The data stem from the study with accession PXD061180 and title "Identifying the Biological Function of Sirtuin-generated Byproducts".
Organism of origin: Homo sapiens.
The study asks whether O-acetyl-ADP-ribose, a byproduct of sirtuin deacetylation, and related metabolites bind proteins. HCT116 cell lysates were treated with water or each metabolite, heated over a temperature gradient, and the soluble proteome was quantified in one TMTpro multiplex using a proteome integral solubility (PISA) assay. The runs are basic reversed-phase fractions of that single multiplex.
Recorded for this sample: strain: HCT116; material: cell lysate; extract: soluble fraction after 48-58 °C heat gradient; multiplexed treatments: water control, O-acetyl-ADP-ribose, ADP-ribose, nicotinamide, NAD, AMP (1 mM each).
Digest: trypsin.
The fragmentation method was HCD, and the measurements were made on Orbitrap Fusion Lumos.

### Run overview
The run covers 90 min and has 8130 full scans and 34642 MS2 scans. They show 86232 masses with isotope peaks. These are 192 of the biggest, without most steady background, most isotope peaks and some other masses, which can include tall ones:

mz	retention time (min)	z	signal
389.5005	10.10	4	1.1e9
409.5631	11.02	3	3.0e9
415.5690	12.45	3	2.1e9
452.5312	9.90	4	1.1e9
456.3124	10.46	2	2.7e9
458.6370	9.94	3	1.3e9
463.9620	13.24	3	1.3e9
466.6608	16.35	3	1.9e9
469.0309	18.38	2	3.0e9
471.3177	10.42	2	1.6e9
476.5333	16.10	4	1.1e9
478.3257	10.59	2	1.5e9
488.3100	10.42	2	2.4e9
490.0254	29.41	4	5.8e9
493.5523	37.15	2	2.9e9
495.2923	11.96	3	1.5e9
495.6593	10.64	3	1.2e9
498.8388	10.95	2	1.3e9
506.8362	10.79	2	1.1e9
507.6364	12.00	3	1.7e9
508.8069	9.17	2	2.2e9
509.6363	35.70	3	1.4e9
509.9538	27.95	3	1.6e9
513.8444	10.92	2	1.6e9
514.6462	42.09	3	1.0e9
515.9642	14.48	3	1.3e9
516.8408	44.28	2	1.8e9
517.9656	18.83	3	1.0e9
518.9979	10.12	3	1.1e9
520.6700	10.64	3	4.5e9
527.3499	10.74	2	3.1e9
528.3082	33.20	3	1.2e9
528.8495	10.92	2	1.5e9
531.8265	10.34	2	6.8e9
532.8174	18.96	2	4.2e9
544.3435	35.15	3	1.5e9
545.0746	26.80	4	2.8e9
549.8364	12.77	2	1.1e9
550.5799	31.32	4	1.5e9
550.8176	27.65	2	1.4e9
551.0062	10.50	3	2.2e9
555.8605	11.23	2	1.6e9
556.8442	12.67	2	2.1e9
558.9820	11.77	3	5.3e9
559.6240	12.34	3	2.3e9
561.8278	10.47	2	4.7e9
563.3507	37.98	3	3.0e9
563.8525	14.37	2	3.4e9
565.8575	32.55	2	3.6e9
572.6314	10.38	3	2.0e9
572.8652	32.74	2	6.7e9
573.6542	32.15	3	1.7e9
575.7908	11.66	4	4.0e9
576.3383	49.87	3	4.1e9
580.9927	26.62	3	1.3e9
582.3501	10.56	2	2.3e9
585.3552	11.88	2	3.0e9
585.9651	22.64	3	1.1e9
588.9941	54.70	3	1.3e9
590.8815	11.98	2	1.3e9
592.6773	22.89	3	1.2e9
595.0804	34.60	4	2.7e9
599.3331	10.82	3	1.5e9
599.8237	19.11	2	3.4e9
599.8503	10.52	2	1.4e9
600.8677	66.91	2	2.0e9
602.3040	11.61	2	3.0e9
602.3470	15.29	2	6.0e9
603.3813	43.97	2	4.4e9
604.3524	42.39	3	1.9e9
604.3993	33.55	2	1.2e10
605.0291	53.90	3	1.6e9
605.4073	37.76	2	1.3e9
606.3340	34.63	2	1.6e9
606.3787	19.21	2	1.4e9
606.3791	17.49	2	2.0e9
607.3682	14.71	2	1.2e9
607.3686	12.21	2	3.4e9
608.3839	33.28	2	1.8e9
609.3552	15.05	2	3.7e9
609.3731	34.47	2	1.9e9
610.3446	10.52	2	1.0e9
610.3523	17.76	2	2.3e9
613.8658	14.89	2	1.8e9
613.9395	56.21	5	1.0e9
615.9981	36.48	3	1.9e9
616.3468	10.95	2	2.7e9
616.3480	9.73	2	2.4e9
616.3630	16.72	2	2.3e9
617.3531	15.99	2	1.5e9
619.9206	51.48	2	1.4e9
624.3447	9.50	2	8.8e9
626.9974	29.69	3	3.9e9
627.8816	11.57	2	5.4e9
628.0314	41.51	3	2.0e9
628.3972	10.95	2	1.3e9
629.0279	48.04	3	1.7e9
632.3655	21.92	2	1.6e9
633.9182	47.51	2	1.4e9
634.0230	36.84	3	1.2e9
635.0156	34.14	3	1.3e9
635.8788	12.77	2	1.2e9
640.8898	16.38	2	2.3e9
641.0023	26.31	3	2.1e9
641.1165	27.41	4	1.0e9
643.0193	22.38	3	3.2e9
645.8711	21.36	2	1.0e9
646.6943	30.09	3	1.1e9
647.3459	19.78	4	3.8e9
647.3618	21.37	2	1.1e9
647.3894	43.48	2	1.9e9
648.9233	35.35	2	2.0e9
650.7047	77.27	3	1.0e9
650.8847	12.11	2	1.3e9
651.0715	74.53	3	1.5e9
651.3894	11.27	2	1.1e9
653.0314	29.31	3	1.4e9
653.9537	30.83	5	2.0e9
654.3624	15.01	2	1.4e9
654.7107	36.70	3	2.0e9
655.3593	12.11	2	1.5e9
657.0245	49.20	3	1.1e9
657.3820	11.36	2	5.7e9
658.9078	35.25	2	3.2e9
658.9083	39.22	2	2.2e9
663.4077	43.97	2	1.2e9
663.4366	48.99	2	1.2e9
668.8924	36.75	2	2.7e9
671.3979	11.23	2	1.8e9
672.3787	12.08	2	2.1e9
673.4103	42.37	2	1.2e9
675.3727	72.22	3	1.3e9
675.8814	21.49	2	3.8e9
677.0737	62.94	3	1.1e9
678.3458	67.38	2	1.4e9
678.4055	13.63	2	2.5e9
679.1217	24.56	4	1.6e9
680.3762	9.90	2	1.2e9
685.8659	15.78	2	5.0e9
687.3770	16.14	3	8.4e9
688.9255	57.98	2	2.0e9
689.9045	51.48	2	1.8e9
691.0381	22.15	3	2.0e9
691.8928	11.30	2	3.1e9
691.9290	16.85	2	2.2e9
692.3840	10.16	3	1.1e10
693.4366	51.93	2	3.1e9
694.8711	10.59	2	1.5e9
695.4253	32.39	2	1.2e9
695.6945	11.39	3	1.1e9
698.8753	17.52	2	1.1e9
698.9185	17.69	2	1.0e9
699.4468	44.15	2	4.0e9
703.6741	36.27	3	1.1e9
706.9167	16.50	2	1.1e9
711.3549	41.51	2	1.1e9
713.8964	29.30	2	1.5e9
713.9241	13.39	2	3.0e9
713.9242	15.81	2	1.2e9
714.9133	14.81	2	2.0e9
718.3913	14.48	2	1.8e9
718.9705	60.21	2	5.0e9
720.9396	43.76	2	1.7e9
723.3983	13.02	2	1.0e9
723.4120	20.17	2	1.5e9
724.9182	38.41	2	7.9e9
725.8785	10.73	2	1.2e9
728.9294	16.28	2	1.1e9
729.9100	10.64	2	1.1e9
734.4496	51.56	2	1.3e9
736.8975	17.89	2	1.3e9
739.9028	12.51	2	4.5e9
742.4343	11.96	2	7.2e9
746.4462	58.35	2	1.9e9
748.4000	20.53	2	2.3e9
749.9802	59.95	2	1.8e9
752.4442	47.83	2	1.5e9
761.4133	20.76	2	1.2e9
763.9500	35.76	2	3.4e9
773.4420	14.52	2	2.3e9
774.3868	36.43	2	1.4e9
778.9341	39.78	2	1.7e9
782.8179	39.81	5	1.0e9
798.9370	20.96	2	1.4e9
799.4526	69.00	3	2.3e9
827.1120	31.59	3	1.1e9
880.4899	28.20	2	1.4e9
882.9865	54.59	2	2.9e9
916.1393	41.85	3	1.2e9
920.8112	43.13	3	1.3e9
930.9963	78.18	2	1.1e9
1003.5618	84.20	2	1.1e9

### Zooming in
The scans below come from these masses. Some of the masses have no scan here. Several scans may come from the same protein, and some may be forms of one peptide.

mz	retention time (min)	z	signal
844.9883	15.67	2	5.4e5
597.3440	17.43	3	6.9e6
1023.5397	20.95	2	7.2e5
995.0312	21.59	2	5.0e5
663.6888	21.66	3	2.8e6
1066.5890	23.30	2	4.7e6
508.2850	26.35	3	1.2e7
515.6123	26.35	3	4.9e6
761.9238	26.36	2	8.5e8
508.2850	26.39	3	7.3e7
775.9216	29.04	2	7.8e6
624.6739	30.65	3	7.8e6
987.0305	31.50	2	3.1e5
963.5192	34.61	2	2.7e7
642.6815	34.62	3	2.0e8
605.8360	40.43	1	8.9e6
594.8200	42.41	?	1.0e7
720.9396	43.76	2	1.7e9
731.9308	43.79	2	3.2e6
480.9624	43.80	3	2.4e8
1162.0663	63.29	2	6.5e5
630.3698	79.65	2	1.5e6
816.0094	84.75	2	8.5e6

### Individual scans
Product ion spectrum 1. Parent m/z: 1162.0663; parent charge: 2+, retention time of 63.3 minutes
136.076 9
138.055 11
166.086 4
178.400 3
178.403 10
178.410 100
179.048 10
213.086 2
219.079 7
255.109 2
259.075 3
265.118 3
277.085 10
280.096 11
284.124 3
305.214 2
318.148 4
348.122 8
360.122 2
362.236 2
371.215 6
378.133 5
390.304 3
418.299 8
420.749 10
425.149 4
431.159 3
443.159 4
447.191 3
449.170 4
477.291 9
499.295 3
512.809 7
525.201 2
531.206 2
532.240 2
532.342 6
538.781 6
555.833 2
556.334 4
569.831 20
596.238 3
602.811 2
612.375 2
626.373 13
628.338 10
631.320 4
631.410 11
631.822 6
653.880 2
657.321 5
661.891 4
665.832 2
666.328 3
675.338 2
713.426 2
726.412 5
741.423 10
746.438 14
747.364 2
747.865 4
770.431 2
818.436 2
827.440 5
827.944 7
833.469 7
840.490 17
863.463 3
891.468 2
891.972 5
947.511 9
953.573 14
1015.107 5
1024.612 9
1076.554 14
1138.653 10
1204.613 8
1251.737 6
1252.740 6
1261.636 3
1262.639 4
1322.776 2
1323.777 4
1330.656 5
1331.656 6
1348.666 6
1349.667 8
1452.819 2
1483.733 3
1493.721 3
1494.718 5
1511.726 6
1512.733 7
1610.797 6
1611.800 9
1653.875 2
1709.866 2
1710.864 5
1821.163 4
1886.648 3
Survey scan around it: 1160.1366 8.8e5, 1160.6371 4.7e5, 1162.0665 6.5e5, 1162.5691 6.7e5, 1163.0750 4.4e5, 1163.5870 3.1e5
Labelled peaks: 166.086 = y1 | 418.299 = b1 | 532.342 = b2 | 631.410 = b3 | 746.438 = b4 | 833.469 = b5 | 947.511 = b6 | 1076.554 = b7 | 1204.613 = b8 | 1261.636 = b9 | 1348.666 = b10 | 1511.726 = b11 | 1610.797 = b12 | 1709.866 = b13 | 525.201 = y4-H2O | 596.238 = y5-H2O | 1330.656 = b10-H2O | 1493.721 = b11-H2O | 390.304 = a1 | 1483.733 = a11 | 318.148 = int VAM[Oxidation] | 348.122 = int AM[Oxidation]E | 360.122 = int M[Oxidation]ET-H2O | 378.133 = int M[Oxidation]ET | 447.191 = int VAM[Oxidation]E | 449.170 = int AM[Oxidation]ET | 136.076 = imm(Y) | 305.214 = intact tag | 1262.639 = b9 M+1 | 1331.656 = b10-H2O M+1 | 1349.667 = b10 M+1 | 1494.718 = b11-H2O M+1 | 1512.733 = b11 M+1 | 1611.800 = b12 M+1
Peptide candidates:
* [TMTpro]-LNVDSNEQGSYVVAM[Oxidation]ETF	good, 90%
Protein: DNA damage-binding protein 1 (DDB1, Q16531)

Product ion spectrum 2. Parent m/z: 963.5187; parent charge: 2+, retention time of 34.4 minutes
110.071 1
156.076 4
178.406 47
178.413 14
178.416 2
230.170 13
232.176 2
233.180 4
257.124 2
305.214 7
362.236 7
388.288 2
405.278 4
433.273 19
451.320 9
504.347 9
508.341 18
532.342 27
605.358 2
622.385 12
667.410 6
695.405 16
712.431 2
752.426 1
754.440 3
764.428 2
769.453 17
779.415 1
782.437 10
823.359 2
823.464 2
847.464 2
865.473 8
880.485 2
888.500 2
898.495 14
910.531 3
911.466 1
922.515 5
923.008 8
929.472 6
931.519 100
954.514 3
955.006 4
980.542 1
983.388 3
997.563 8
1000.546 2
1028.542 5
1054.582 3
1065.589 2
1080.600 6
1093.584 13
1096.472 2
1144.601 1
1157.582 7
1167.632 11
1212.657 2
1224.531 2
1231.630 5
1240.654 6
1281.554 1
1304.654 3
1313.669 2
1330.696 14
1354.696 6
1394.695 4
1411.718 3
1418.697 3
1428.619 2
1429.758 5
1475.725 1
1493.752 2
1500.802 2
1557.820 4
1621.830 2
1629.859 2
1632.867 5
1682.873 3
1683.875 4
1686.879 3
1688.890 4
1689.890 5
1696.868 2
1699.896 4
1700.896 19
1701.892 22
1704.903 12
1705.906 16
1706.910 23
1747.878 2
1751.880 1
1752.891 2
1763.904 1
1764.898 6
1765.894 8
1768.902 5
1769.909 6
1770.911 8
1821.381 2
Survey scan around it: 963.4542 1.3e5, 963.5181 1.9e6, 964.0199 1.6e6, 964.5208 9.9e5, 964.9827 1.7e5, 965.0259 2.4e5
Labelled peaks: 451.320 = y1 | 508.341 = y2 | 622.385 = y3 | 769.453 = y4 | 898.495 = y5 | 997.563 = y6 | 1144.601 = y7 | 1231.630 = y8 | 1394.695 = y9 | 1493.752 = y10 | 362.236 = b1 | 433.273 = b2 | 532.342 = b3 | 695.405 = b4 | 782.437 = b5 | 929.472 = b6 | 1028.542 = b7 | 1157.582 = b8 | 1304.654 = b9 | 1418.697 = b10 | 1475.725 = b11 | 605.358 = y3-NH3 | 752.426 = y4-NH3 | 880.485 = y5-H2O | 980.542 = y6-NH3 | 1080.600 = y7-CH4SO | 1167.632 = y8-CH4SO | 1330.696 = y9-CH4SO | 1429.758 = y10-CH4SO | 1500.802 = y11-CH4SO | 764.428 = b5-H2O | 865.473 = b6-CH4SO | 911.466 = b6-H2O | 1093.584 = b8-CH4SO | 1240.654 = b9-CH4SO | 1354.696 = b10-CH4SO | 1411.718 = b11-CH4SO | 405.278 = a2 | 504.347 = a3 | 667.410 = a4 | 754.440 = a5 | 1000.546 = a7 | 931.519 = prec-CH4SO²⁺ | 954.514 = prec-H2O²⁺ | 955.006 = prec-NH3²⁺ | 305.214 = intact tag
Peptide candidates:
* [TMTpro]-GAVYSM[Oxidation]VEFNGK[TMTpro]	firm, 99%
Protein: DNA damage-binding protein 1 (DDB1, Q16531)

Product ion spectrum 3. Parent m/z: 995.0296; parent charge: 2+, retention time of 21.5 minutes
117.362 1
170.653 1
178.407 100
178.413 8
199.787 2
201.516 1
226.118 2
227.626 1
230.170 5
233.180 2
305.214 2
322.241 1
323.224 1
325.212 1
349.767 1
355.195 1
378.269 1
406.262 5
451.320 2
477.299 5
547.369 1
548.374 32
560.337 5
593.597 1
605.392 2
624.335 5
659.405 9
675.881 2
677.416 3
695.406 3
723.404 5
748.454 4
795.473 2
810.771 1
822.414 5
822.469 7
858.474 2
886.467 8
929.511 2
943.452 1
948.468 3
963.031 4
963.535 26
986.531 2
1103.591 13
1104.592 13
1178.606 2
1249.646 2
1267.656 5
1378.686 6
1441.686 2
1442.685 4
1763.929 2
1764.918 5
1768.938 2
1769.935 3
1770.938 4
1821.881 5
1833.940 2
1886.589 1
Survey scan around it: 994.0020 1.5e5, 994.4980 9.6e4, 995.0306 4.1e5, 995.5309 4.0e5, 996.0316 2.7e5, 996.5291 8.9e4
Labelled peaks: 451.320 = y1 | 548.374 = y2 | 677.416 = y3 | 748.454 = y4 | 1103.591 = y7 | 406.262 = b1 | 477.299 = b2 | 624.335 = b3 | 723.404 = b4 | 886.467 = b5 | 1441.686 = b10 | 659.405 = y3-H2O | 560.337 = b3-CH4SO | 822.469 = b5-CH4SO | 378.269 = a1 | 695.406 = a4 | 858.474 = a5 | 963.031 = prec-CH4SO²⁺ | 305.214 = intact tag | 1104.592 = y7 M+1
Peptide candidates:
* [TMTpro]-TAM[Oxidation]VYPEEAEPK[TMTpro]	firm, 99%
Protein: DNA damage-binding protein 1 (DDB1, Q16531)

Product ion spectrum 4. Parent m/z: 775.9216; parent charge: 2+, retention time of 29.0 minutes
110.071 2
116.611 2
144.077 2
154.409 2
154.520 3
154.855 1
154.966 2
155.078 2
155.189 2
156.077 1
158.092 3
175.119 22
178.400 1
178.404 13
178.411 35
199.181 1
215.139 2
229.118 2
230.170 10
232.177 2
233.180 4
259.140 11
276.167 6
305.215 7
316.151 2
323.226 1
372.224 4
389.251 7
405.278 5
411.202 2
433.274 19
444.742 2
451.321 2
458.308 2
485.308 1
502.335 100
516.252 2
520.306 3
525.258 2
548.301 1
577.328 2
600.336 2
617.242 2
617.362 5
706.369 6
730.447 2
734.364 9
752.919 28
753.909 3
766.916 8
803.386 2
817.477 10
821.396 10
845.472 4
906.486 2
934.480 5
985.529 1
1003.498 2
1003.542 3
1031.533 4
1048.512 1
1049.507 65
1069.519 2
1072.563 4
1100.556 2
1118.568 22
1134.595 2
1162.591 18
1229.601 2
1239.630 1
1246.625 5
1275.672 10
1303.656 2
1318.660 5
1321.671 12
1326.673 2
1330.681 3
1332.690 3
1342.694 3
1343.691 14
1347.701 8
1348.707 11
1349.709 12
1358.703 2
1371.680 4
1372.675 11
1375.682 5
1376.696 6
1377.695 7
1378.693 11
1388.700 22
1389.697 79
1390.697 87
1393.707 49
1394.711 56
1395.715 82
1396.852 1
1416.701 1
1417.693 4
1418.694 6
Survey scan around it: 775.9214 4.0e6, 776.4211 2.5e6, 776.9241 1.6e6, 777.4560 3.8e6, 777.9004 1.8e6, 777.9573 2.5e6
Labelled peaks: 175.119 = y1 | 276.167 = y2 | 389.251 = y3 | 502.335 = y4 | 617.362 = y5 | 730.447 = y6 | 817.477 = y7 | 1003.542 = y9 | 1118.568 = y10 | 433.274 = b1 | 548.301 = b2 | 734.364 = b4 | 821.396 = b5 | 934.480 = b6 | 1049.507 = b7 | 1162.591 = b8 | 1275.672 = b9 | 158.092 = y1-NH3 | 259.140 = y2-NH3 | 372.224 = y3-NH3 | 485.308 = y4-NH3 | 600.336 = y5-NH3 | 985.529 = y9-H2O | 1100.556 = y10-H2O | 803.386 = b5-H2O | 1358.703 = b10-H2O | 405.278 = a1 | 520.306 = a2 | 577.328 = a3 | 706.369 = a4 | 906.486 = a6 | 1134.595 = a8 | 766.916 = prec-H2O²⁺ | 316.151 = int SID | 305.215 = intact tag
Peptide candidates:
* [TMTpro]-QS[Formyl]GESIDIITR	tentative, 50%
* [TMTpro]-QSGES[Formyl]IDIITR	speculative, 35%
Positional isomers that this scan does not fully resolve.
Protein: DNA damage-binding protein 1 (DDB1, Q16531)

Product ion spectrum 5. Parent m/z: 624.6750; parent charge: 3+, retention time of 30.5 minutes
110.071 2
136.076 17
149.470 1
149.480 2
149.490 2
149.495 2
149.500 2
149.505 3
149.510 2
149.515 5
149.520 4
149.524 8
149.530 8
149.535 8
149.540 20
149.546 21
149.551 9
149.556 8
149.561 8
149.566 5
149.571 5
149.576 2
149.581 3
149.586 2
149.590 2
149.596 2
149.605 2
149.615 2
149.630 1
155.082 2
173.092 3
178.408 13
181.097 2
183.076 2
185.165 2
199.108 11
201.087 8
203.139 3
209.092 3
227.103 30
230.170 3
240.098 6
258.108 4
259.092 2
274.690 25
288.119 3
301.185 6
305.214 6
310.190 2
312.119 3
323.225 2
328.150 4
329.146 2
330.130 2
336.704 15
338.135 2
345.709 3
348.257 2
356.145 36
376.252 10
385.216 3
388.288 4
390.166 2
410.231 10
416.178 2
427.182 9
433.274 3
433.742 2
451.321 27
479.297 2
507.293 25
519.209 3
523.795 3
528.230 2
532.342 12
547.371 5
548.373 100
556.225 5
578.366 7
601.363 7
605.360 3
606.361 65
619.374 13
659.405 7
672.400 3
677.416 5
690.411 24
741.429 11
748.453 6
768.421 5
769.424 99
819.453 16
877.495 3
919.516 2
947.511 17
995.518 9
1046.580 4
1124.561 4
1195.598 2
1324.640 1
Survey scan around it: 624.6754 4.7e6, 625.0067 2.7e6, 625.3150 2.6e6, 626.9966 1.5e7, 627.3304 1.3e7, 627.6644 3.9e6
Compared with scan 3, the neutral mass is about 117.04 Da lighter. Recurring here: that scan's y1, y2, y3 and y4. Shifted by that mass: that scan's b3 to 507.293 (b2 here), b4 to 606.361 (b3 here), b5 to 769.424 (b4 here), b10 to 1324.640 (b9 here).
Labelled peaks: 451.321 = y1 | 548.373 = y2 | 274.690 = y2²⁺ | 677.416 = y3 | 748.453 = y4 | 877.495 = y5 | 376.252 = b1 | 507.293 = b2 | 606.361 = b3 | 769.424 = b4 | 995.518 = b6 | 1124.561 = b7 | 1195.598 = b8 | 1324.640 = b9 | 659.405 = y3-H2O | 348.257 = a1 | 479.297 = a2 | 578.366 = a3 | 741.429 = a4 | 173.092 = int EA-CO | 183.076 = int EA-H2O | 199.108 = int PE-CO | 201.087 = int EA | 209.092 = int PE-H2O | 227.103 = int PE | 259.092 = int EE | 312.119 = int EEA-H2O | 330.130 = int EEA | 338.135 = int PEE-H2O | 356.145 = int PEE | 390.166 = int YPE | 427.182 = int PEEA | 519.209 = int YPEE | 556.225 = int PEEAE | 136.076 = imm(Y) | 305.214 = intact tag
Peptide candidates:
* [TMTpro]-AMVYPEEAEPK[TMTpro]	firm, 99%
Protein: DNA damage-binding protein 1 (DDB1, Q16531)

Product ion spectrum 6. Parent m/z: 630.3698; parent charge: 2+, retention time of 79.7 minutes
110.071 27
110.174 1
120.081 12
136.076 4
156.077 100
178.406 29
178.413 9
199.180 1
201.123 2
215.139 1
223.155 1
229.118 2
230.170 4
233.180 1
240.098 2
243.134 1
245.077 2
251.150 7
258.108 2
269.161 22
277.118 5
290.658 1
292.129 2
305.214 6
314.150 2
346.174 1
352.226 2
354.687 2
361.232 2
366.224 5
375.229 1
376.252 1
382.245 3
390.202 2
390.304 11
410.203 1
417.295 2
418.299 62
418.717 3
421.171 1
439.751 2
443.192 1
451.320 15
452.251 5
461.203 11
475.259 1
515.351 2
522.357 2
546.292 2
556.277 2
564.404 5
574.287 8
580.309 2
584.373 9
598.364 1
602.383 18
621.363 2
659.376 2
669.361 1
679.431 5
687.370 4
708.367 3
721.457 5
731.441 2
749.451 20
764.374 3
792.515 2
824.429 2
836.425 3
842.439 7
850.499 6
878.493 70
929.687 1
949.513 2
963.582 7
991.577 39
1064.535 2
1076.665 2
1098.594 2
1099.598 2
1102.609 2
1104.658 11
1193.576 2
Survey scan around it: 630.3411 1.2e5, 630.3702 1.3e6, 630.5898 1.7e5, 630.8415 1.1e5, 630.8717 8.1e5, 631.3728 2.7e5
Labelled peaks: 156.077 = y1 | 269.161 = y2 | 382.245 = y3 | 842.439 = y7 | 418.299 = b1 | 515.351 = b2 | 602.383 = b3 | 749.451 = b4 | 878.493 = b5 | 991.577 = b6 | 1104.658 = b7 | 251.150 = y2-H2O | 824.429 = y7-H2O | 584.373 = b3-H2O | 731.441 = b4-H2O | 390.304 = a1 | 721.457 = a4 | 850.499 = a5 | 963.582 = a6 | 1076.665 = a7 | 621.363 = prec-H2O²⁺ | 215.139 = int EL-CO | 243.134 = int EL | 277.118 = int FE | 390.202 = int FEL | 461.203 = int PSFE | 574.287 = int PSFEL | 687.370 = int PSFELL | 110.071 = imm(H) | 120.081 = imm(F) | 305.214 = intact tag
Peptide candidates:
* [TMTpro]-LPSFELLH	firm, 99%
Protein: DNA damage-binding protein 1 (DDB1, Q16531)

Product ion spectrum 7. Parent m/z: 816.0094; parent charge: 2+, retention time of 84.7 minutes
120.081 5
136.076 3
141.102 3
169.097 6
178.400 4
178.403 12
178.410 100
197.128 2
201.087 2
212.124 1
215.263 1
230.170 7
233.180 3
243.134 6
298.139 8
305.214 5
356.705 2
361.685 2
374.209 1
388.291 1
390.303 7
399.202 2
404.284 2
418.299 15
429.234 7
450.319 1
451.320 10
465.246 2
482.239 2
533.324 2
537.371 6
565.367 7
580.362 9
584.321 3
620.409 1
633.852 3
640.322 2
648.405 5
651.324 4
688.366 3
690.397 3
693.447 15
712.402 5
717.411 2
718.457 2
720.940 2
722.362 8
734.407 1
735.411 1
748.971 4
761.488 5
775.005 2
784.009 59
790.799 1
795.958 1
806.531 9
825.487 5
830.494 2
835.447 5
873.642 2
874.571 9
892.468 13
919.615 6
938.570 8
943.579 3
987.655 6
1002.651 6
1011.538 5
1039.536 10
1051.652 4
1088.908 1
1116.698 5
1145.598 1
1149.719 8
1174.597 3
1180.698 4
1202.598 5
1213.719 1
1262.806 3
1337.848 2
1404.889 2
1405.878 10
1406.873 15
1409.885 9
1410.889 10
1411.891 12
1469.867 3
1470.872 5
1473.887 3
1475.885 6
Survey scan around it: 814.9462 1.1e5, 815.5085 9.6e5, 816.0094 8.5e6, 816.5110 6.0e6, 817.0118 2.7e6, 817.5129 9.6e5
Labelled peaks: 451.320 = y1 | 580.362 = y2 | 693.447 = y3 | 806.531 = y4 | 919.615 = y5 | 1213.719 = y7 | 418.299 = b1 | 565.367 = b2 | 712.402 = b3 | 825.487 = b4 | 938.570 = b5 | 1051.652 = b6 | 1180.698 = b7 | 1002.651 = y6-CH4SO | 1149.719 = y7-CH4SO | 648.405 = b3-CH4SO | 761.488 = b4-CH4SO | 874.571 = b5-CH4SO | 987.655 = b6-CH4SO | 1116.698 = b7-CH4SO | 390.303 = a1 | 537.371 = a2 | 784.009 = prec-CH4SO²⁺ | 374.209 = int M[Oxidation]LL | 120.081 = imm(F) | 305.214 = intact tag
Peptide candidates:
* [TMTpro]-LFM[Oxidation]LLLEK[TMTpro]	firm, 99%
Protein: DNA damage-binding protein 1 (DDB1, Q16531)

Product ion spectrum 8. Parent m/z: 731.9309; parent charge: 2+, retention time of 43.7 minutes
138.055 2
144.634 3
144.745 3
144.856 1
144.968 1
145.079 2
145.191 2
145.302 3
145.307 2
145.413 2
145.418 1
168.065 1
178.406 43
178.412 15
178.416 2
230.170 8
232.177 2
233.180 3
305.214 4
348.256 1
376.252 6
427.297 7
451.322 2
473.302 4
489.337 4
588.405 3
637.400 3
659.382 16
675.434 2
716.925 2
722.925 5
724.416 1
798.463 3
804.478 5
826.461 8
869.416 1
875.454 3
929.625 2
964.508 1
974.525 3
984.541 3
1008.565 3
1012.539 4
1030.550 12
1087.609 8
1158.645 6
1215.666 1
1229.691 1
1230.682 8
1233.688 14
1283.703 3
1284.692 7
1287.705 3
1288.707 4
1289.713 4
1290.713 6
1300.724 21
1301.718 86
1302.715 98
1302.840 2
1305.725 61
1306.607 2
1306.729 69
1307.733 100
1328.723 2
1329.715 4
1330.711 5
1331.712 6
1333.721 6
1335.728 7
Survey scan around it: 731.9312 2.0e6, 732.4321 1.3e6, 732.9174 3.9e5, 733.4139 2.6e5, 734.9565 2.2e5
Labelled peaks: 451.322 = y1 | 637.400 = y2 | 875.454 = y4 | 974.525 = y5 | 1087.609 = y6 | 376.252 = b1 | 489.337 = b2 | 588.405 = b3 | 675.434 = b4 | 826.461 = b5 | 1012.539 = b6 | 348.256 = a1 | 798.463 = a5 | 984.541 = a6 | 722.925 = prec-H2O²⁺ | 305.214 = intact tag
Peptide candidates:
* [TMTpro]-ALVSEWK[TMTpro] and a sodium ion in place of a proton (+21.982 Da), position not fixed by the fragments	tentative, 40%
* something else	tentative, 60%
Protein: DNA damage-binding protein 1 (DDB1, Q16531), if the peptide is right

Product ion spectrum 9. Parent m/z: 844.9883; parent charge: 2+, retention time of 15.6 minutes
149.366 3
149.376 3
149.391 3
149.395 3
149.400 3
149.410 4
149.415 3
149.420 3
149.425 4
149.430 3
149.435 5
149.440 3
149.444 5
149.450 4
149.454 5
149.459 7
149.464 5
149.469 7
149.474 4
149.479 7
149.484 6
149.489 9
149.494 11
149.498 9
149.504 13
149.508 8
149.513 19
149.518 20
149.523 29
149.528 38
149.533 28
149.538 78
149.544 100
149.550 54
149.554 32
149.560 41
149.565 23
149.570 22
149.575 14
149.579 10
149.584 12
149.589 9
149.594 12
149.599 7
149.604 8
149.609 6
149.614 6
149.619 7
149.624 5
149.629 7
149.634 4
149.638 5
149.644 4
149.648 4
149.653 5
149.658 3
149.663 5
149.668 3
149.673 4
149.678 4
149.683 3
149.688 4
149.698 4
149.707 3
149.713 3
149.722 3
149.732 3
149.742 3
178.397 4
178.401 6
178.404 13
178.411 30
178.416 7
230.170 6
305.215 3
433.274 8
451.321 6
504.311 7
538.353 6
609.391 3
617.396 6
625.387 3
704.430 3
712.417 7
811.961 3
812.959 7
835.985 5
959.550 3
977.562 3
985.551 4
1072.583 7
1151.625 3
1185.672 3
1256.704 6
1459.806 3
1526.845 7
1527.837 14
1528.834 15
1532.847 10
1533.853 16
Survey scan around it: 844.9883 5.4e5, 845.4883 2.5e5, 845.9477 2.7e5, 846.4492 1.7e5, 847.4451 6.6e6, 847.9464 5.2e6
Labelled peaks: 451.321 = y1 | 538.353 = y2 | 625.387 = y3 | 712.417 = y4 | 985.551 = y7 | 1072.583 = y8 | 1185.672 = y9 | 1256.704 = y10 | 433.274 = b1 | 504.311 = b2 | 617.396 = b3 | 704.430 = b4 | 977.562 = b7 | 1151.625 = b9 | 959.550 = b7-H2O | 835.985 = prec-H2O²⁺ | 305.215 = intact tag
Peptide candidates:
* [TMTpro]-QALSSSVSSSK[TMTpro]	good, 90%
Protein: DNA damage-binding protein 1 (DDB1, Q16531)

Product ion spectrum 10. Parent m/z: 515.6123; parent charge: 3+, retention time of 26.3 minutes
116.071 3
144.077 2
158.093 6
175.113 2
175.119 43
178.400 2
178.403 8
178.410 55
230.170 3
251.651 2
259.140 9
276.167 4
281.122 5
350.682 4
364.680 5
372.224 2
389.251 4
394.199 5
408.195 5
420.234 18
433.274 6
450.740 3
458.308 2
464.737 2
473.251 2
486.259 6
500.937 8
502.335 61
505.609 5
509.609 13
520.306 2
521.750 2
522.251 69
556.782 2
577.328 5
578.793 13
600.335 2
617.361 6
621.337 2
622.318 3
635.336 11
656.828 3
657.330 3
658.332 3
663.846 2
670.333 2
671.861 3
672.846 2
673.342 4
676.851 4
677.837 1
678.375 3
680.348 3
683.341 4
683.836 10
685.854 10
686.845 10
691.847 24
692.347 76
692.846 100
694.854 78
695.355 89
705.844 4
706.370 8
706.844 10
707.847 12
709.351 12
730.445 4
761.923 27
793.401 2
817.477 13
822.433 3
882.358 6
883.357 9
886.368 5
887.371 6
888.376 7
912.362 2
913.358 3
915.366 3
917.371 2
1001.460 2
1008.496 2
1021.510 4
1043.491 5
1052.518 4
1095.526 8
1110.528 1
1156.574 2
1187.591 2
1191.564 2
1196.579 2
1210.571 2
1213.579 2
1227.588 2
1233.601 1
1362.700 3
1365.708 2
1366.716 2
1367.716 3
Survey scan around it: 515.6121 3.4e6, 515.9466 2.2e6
Labelled peaks: 175.119 = y1 | 276.167 = y2 | 389.251 = y3 | 502.335 = y4 | 617.361 = y5 | 730.445 = y6 | 817.477 = y7 | 556.782 = y10²⁺ | 433.274 = b1 | 520.306 = b2 | 577.328 = b3 | 1043.491 = b7 | 1156.574 = b8 | 158.093 = y1-NH3 | 259.140 = y2-NH3 | 372.224 = y3-NH3 | 600.335 = y5-NH3 | 1008.496 = y9-NH3 | 1095.526 = y10-NH3 | 509.609 = prec-H2O³⁺
Peptide candidates:
* [TMTpro]-QSGESIDIITR, carrying a sodium ion in place of a proton (+21.982 Da) at an undetermined site	good, 90%
Protein: DNA damage-binding protein 1 (DDB1, Q16531)

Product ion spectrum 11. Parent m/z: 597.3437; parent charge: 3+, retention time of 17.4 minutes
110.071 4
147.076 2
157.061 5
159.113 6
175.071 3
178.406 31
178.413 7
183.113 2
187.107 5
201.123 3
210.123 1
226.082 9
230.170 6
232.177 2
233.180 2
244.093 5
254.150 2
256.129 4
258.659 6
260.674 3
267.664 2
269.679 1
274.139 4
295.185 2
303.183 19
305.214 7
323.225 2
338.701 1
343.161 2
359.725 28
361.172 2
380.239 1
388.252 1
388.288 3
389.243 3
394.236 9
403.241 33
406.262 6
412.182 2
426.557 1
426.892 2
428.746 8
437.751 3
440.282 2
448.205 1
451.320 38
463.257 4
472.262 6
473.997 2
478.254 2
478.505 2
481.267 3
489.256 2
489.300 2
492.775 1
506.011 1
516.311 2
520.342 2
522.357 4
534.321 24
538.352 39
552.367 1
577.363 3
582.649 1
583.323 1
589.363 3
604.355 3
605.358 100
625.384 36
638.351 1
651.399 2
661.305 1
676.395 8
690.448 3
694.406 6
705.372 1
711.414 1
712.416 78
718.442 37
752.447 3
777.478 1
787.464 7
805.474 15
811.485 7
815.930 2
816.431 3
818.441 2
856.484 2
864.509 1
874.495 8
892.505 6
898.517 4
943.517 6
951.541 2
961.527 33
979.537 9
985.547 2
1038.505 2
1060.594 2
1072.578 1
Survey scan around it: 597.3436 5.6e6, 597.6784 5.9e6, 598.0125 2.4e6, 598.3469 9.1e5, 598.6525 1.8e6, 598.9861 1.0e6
Relative to scan 9, the neutral mass is about 101.05 Da heavier. Recurring here: that scan's y1, y2, y3, y4, y7 and y8. Moved by the same mass: that scan's b1 to 534.321 (b2 here), b2 to 605.358 (b3 here), b3 to 718.442 (b4 here), b4 to 805.474 (b5 here).
Labelled peaks: 451.320 = y1 | 538.352 = y2 | 269.679 = y2²⁺ | 625.384 = y3 | 712.416 = y4 | 811.485 = y5 | 898.517 = y6 | 985.547 = y7 | 1072.578 = y8 | 406.262 = b1 | 534.321 = b2 | 605.358 = b3 | 718.442 = b4 | 805.474 = b5 | 892.505 = b6 | 979.537 = b7 | 520.342 = y2-H2O | 260.674 = y2-H2O²⁺ | 694.406 = y4-H2O | 516.311 = b2-H2O | 787.464 = b5-H2O | 874.495 = b6-H2O | 961.527 = b7-H2O | 1060.594 = b8-H2O | 577.363 = a3 | 690.448 = a4 | 777.478 = a5 | 864.509 = a6 | 951.541 = a7 | 147.076 = int SS-CO | 157.061 = int SS-H2O | 159.113 = int SV-CO | 175.071 = int SS | 183.113 = int LS-H2O | 187.107 = int SV | 201.123 = int LS | 256.129 = int SSV-H2O | 274.139 = int SSV | 361.172 = int SSSV | 305.214 = intact tag
Peptide candidates:
* [TMTpro]-TQALSSSVSSSK[TMTpro]	firm, 99%
Protein: DNA damage-binding protein 1 (DDB1, Q16531)

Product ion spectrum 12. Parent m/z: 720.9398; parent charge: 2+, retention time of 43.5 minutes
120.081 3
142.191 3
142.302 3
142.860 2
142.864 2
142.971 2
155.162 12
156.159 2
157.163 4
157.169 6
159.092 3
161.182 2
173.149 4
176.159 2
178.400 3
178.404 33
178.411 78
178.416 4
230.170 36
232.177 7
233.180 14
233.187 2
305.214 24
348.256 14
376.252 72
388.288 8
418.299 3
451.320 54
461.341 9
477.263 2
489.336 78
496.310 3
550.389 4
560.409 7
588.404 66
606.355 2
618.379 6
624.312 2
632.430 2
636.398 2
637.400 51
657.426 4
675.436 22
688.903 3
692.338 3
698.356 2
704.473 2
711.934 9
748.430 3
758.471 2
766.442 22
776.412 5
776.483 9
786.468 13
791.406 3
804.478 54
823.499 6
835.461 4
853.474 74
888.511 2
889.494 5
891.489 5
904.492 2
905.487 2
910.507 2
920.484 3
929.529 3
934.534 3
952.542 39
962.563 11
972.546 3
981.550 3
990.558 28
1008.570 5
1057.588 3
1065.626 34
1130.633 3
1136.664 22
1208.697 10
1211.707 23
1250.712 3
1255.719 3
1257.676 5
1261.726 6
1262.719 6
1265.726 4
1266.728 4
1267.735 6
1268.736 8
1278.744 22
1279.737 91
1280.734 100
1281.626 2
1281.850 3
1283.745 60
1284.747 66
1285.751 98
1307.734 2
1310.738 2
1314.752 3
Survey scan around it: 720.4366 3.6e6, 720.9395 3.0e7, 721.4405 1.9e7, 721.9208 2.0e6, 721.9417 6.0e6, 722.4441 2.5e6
Labelled peaks: 451.320 = y1 | 637.400 = y2 | 766.442 = y3 | 853.474 = y4 | 952.542 = y5 | 1065.626 = y6 | 376.252 = b1 | 489.336 = b2 | 588.404 = b3 | 675.436 = b4 | 804.478 = b5 | 990.558 = b6 | 748.430 = y3-H2O | 835.461 = y4-H2O | 934.534 = y5-H2O | 657.426 = b4-H2O | 786.468 = b5-H2O | 972.546 = b6-H2O | 348.256 = a1 | 461.341 = a2 | 560.409 = a3 | 776.483 = a5 | 962.563 = a6 | 711.934 = prec-H2O²⁺ | 159.092 = imm(W) | 305.214 = intact tag
Peptide candidates:
* [TMTpro]-ALVSEWK[TMTpro]	firm, 99%
Protein: DNA damage-binding protein 1 (DDB1, Q16531)

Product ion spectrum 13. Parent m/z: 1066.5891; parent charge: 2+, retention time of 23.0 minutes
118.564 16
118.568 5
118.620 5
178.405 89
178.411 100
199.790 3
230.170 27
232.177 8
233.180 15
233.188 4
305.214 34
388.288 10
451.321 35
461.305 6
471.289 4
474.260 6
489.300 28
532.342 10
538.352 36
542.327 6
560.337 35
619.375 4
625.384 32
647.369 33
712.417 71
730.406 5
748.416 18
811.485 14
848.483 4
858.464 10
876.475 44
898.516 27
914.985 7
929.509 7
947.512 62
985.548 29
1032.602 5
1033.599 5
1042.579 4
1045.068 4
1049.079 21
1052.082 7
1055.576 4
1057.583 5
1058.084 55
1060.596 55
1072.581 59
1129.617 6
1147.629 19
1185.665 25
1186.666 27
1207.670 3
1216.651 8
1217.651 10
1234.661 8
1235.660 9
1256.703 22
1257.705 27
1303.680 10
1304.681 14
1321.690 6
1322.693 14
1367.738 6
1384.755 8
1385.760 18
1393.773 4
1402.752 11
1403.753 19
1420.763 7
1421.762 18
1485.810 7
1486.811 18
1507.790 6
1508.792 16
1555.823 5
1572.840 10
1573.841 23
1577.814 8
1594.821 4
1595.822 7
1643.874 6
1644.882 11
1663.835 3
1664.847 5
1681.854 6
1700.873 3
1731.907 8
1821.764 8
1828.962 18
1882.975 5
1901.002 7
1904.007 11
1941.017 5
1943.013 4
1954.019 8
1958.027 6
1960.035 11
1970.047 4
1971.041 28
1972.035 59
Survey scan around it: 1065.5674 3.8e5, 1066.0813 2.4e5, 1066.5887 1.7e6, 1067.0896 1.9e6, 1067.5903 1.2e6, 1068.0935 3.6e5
Relative to scan 11, this peptide measures about 342.15 Da heavier. The peaks in common include scan 11's y1, y2, y3, y4, y5, y6, y7 and y8. Shifted by that mass: that scan's b1 to 748.416 (b5 here), b2 to 876.475 (b6 here), b3 to 947.512 (b7 here), b4 to 1060.596 (b8 here), b5 to 1147.629 (b9 here).
Labelled peaks: 451.321 = y1 | 538.352 = y2 | 625.384 = y3 | 712.417 = y4 | 811.485 = y5 | 898.516 = y6 | 985.548 = y7 | 1072.581 = y8 | 1185.665 = y9 | 1256.703 = y10 | 1384.755 = y11 | 1485.810 = y12 | 1572.840 = y13 | 1643.874 = y14 | 489.300 = b2 | 560.337 = b3 | 647.369 = b4 | 748.416 = b5 | 876.475 = b6 | 947.512 = b7 | 1060.596 = b8 | 1147.629 = b9 | 1234.661 = b10 | 1321.690 = b11 | 1420.763 = b12 | 1507.790 = b13 | 1594.821 = b14 | 1681.854 = b15 | 1367.738 = y11-NH3 | 1555.823 = y13-NH3 | 471.289 = b2-H2O | 542.327 = b3-H2O | 730.406 = b5-H2O | 858.464 = b6-H2O | 929.509 = b7-H2O | 1042.579 = b8-H2O | 1129.617 = b9-H2O | 1216.651 = b10-H2O | 1303.680 = b11-H2O | 1402.752 = b12-H2O | 1663.835 = b15-H2O | 461.305 = a2 | 532.342 = a3 | 619.375 = a4 | 848.483 = a6 | 1032.602 = a8 | 1057.583 = prec-H2O²⁺ | 1058.084 = prec-NH3²⁺ | 305.214 = intact tag | 1033.599 = a8 M+1 | 1186.666 = y9 M+1 | 1217.651 = b10-H2O M+1 | 1235.660 = b10 M+1 | 1257.705 = y10 M+1 | 1304.681 = b11-H2O M+1 | 1595.822 = b14 M+1 | 1644.882 = y14 M+1 | 1664.847 = b15-H2O M+1
Peptide candidates:
* [TMTpro]-PSASTQALSSSVSSSK[TMTpro]	firm, 99%
Protein: DNA damage-binding protein 1 (DDB1, Q16531)

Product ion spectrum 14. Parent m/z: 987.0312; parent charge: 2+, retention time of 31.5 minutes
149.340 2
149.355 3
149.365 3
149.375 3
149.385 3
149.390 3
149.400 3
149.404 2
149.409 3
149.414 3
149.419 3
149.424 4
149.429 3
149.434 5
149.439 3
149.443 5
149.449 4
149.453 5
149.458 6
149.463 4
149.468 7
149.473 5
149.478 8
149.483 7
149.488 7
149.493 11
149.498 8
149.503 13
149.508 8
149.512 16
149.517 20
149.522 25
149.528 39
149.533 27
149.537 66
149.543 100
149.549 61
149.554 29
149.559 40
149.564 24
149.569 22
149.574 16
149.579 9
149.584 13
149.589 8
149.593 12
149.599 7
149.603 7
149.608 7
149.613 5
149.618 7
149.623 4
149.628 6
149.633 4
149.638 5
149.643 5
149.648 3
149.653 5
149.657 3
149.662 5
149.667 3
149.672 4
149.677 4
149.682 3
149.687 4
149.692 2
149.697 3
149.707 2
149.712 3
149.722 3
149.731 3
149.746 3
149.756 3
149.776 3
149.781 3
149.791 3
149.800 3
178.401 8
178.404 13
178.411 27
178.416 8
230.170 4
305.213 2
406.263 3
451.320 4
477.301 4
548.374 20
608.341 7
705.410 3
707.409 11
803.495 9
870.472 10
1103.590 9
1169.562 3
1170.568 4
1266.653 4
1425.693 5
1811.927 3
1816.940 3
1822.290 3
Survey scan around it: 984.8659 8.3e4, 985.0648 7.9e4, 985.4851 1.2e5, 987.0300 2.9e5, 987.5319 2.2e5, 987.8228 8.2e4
Relative to scan 3, this peptide measures about 16.00 Da lighter. Recurring here: that scan's b1, b2, y1, y2 and y7. Moved by the same mass: scan 3's b3 to 608.341, b4 to 707.409, b5 to 870.472, b10 to 1425.693.
Labelled peaks: 451.320 = y1 | 548.374 = y2 | 1103.590 = y7 | 1266.653 = y8 | 406.263 = b1 | 477.301 = b2 | 608.341 = b3 | 707.409 = b4 | 870.472 = b5 | 1425.693 = b10 | 305.213 = intact tag
Peptide candidates:
* [TMTpro]-TAMVYPEEAEPK[TMTpro]	fair, 65%
* something else	speculative, 35%
Protein: DNA damage-binding protein 1 (DDB1, Q16531), if the peptide is right

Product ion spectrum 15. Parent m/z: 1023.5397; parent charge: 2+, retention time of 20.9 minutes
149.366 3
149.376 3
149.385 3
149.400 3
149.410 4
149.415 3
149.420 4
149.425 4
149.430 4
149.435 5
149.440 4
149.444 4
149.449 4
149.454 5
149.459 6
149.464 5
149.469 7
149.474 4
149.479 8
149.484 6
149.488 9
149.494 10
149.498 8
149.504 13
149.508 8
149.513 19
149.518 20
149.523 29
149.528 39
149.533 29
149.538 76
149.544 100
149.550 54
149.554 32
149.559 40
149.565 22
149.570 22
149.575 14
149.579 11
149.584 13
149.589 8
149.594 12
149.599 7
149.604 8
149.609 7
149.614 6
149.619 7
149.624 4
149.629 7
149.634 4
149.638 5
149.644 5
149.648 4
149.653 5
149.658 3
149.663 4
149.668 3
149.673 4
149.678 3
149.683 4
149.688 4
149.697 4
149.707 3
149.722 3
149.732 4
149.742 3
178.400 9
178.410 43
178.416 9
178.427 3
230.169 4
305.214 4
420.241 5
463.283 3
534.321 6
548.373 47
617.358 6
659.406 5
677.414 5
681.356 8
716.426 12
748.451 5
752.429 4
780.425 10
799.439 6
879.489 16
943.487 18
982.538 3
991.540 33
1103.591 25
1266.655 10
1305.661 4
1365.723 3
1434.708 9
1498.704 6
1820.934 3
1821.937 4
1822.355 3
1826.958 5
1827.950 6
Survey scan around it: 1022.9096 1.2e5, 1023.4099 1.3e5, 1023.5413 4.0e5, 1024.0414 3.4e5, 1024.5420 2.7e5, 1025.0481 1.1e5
Relative to scan 3, the neutral mass is about 57.02 Da heavier. Recurring here: that scan's y2, y3, y4 and y7. Shifted by that mass: that scan's b1 to 463.283 (b2 here), b2 to 534.321 (b3 here), b3 to 681.356 (b4 here), b4 to 780.425 (b5 here), b5 to 943.487 (b6 here).
Labelled peaks: 548.373 = y2 | 677.414 = y3 | 748.451 = y4 | 1103.591 = y7 | 1266.655 = y8 | 1365.723 = y9 | 463.283 = b2 | 534.321 = b3 | 681.356 = b4 | 780.425 = b5 | 943.487 = b6 | 1498.704 = b11 | 659.406 = y3-H2O | 617.358 = b4-CH4SO | 716.426 = b5-CH4SO | 879.489 = b6-CH4SO | 1305.661 = b10-CH4SO | 1434.708 = b11-CH4SO | 752.429 = a5 | 991.540 = prec-CH4SO²⁺ | 305.214 = intact tag
Peptide candidates:
* [TMTpro]-GTAM[Oxidation]VYPEEAEPK[TMTpro]	good, 90%
Protein: DNA damage-binding protein 1 (DDB1, Q16531)

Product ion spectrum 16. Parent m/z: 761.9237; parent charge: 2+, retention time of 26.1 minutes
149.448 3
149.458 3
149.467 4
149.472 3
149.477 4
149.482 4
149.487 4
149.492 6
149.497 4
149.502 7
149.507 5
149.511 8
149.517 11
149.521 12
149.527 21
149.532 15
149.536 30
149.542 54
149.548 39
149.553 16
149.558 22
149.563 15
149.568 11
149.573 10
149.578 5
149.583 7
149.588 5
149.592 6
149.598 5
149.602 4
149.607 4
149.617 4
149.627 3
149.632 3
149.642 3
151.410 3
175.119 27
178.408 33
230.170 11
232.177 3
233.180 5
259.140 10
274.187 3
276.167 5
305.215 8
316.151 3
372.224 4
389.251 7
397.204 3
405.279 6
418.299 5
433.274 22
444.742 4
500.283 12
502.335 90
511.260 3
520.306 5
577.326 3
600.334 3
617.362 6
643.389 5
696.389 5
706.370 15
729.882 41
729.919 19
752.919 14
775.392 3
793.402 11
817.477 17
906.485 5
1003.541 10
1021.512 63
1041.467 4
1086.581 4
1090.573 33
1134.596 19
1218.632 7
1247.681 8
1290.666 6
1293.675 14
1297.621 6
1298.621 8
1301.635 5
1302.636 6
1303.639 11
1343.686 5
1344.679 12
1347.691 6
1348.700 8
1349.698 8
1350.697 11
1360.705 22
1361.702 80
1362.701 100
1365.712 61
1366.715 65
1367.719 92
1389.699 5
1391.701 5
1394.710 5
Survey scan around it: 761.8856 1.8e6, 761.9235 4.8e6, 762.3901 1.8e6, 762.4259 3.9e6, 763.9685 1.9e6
Compared with scan 10, the neutral mass is about 21.98 Da lighter. Shared peaks include scan 10's b2, b3, y1, y2, y3, y4, y5 and y7. Moved by the same mass: that scan's b7 to 1021.512, b8 to 1134.596.
Labelled peaks: 175.119 = y1 | 276.167 = y2 | 389.251 = y3 | 502.335 = y4 | 617.362 = y5 | 817.477 = y7 | 1003.541 = y9 | 1090.573 = y10 | 433.274 = b1 | 520.306 = b2 | 577.326 = b3 | 706.370 = b4 | 793.402 = b5 | 906.485 = b6 | 1021.512 = b7 | 1134.596 = b8 | 1247.681 = b9 | 259.140 = y2-NH3 | 372.224 = y3-NH3 | 600.334 = y5-NH3 | 775.392 = b5-H2O | 405.279 = a1 | 752.919 = prec-H2O²⁺ | 316.151 = int SID | 305.215 = intact tag
Peptide candidates:
* [TMTpro]-QSGESIDIITR	firm, 99%
Protein: DNA damage-binding protein 1 (DDB1, Q16531)

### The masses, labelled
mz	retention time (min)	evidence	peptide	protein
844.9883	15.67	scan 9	[TMTpro]-QALSSSVSSSK[TMTpro]	DDB1
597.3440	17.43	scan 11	[TMTpro]-TQALSSSVSSSK[TMTpro]	DDB1
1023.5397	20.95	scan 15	[TMTpro]-GTAM[Oxidation]VYPEEAEPK[TMTpro]	DDB1
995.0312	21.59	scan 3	[TMTpro]-TAM[Oxidation]VYPEEAEPK[TMTpro]	DDB1
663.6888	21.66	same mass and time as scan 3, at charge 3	[TMTpro]-TAM[Oxidation]VYPEEAEPK[TMTpro]	DDB1
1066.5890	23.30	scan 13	[TMTpro]-PSASTQALSSSVSSSK[TMTpro]	DDB1
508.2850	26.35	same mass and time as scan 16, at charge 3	[TMTpro]-QSGESIDIITR	DDB1
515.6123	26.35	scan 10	[TMTpro]-QSGESIDIITR with a sodium ion in place of a proton (+21.982 Da); the site is not settled	DDB1
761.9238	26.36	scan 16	[TMTpro]-QSGESIDIITR	DDB1
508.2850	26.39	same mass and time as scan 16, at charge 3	[TMTpro]-QSGESIDIITR	DDB1
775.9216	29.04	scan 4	[TMTpro]-QS[Formyl]GESIDIITR (site uncertain)	DDB1
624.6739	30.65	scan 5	[TMTpro]-AMVYPEEAEPK[TMTpro]	DDB1
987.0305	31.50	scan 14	[TMTpro]-TAMVYPEEAEPK[TMTpro] (uncertain)	DDB1, if the peptide is right
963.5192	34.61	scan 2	[TMTpro]-GAVYSM[Oxidation]VEFNGK[TMTpro]	DDB1
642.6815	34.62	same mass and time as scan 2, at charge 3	[TMTpro]-GAVYSM[Oxidation]VEFNGK[TMTpro]	DDB1
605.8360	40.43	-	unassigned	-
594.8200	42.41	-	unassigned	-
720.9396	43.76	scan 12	[TMTpro]-ALVSEWK[TMTpro]	DDB1
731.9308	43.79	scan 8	[TMTpro]-ALVSEWK[TMTpro] and a sodium ion in place of a proton (+21.982 Da), position not fixed by the fragments (only a guess)	DDB1, if the peptide is right
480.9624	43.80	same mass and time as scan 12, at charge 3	[TMTpro]-ALVSEWK[TMTpro]	DDB1
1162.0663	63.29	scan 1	[TMTpro]-LNVDSNEQGSYVVAM[Oxidation]ETF	DDB1
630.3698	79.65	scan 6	[TMTpro]-LPSFELLH	DDB1
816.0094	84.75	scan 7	[TMTpro]-LFM[Oxidation]LLLEK[TMTpro]	DDB1

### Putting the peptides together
- Scans 1, 2, 3, 4, 5, 6, 7, 9, 10, 11, 12, 13, 15 and 16: 12 peptides of DNA damage-binding protein 1 (DDB1, Q16531). These scans cover residues 93-103, 280-287, 336-353, 485-491, 571-578, 754-769, 832-844 and 868-879 of its 1140 residues. Scans 8 and 14 may belong here too.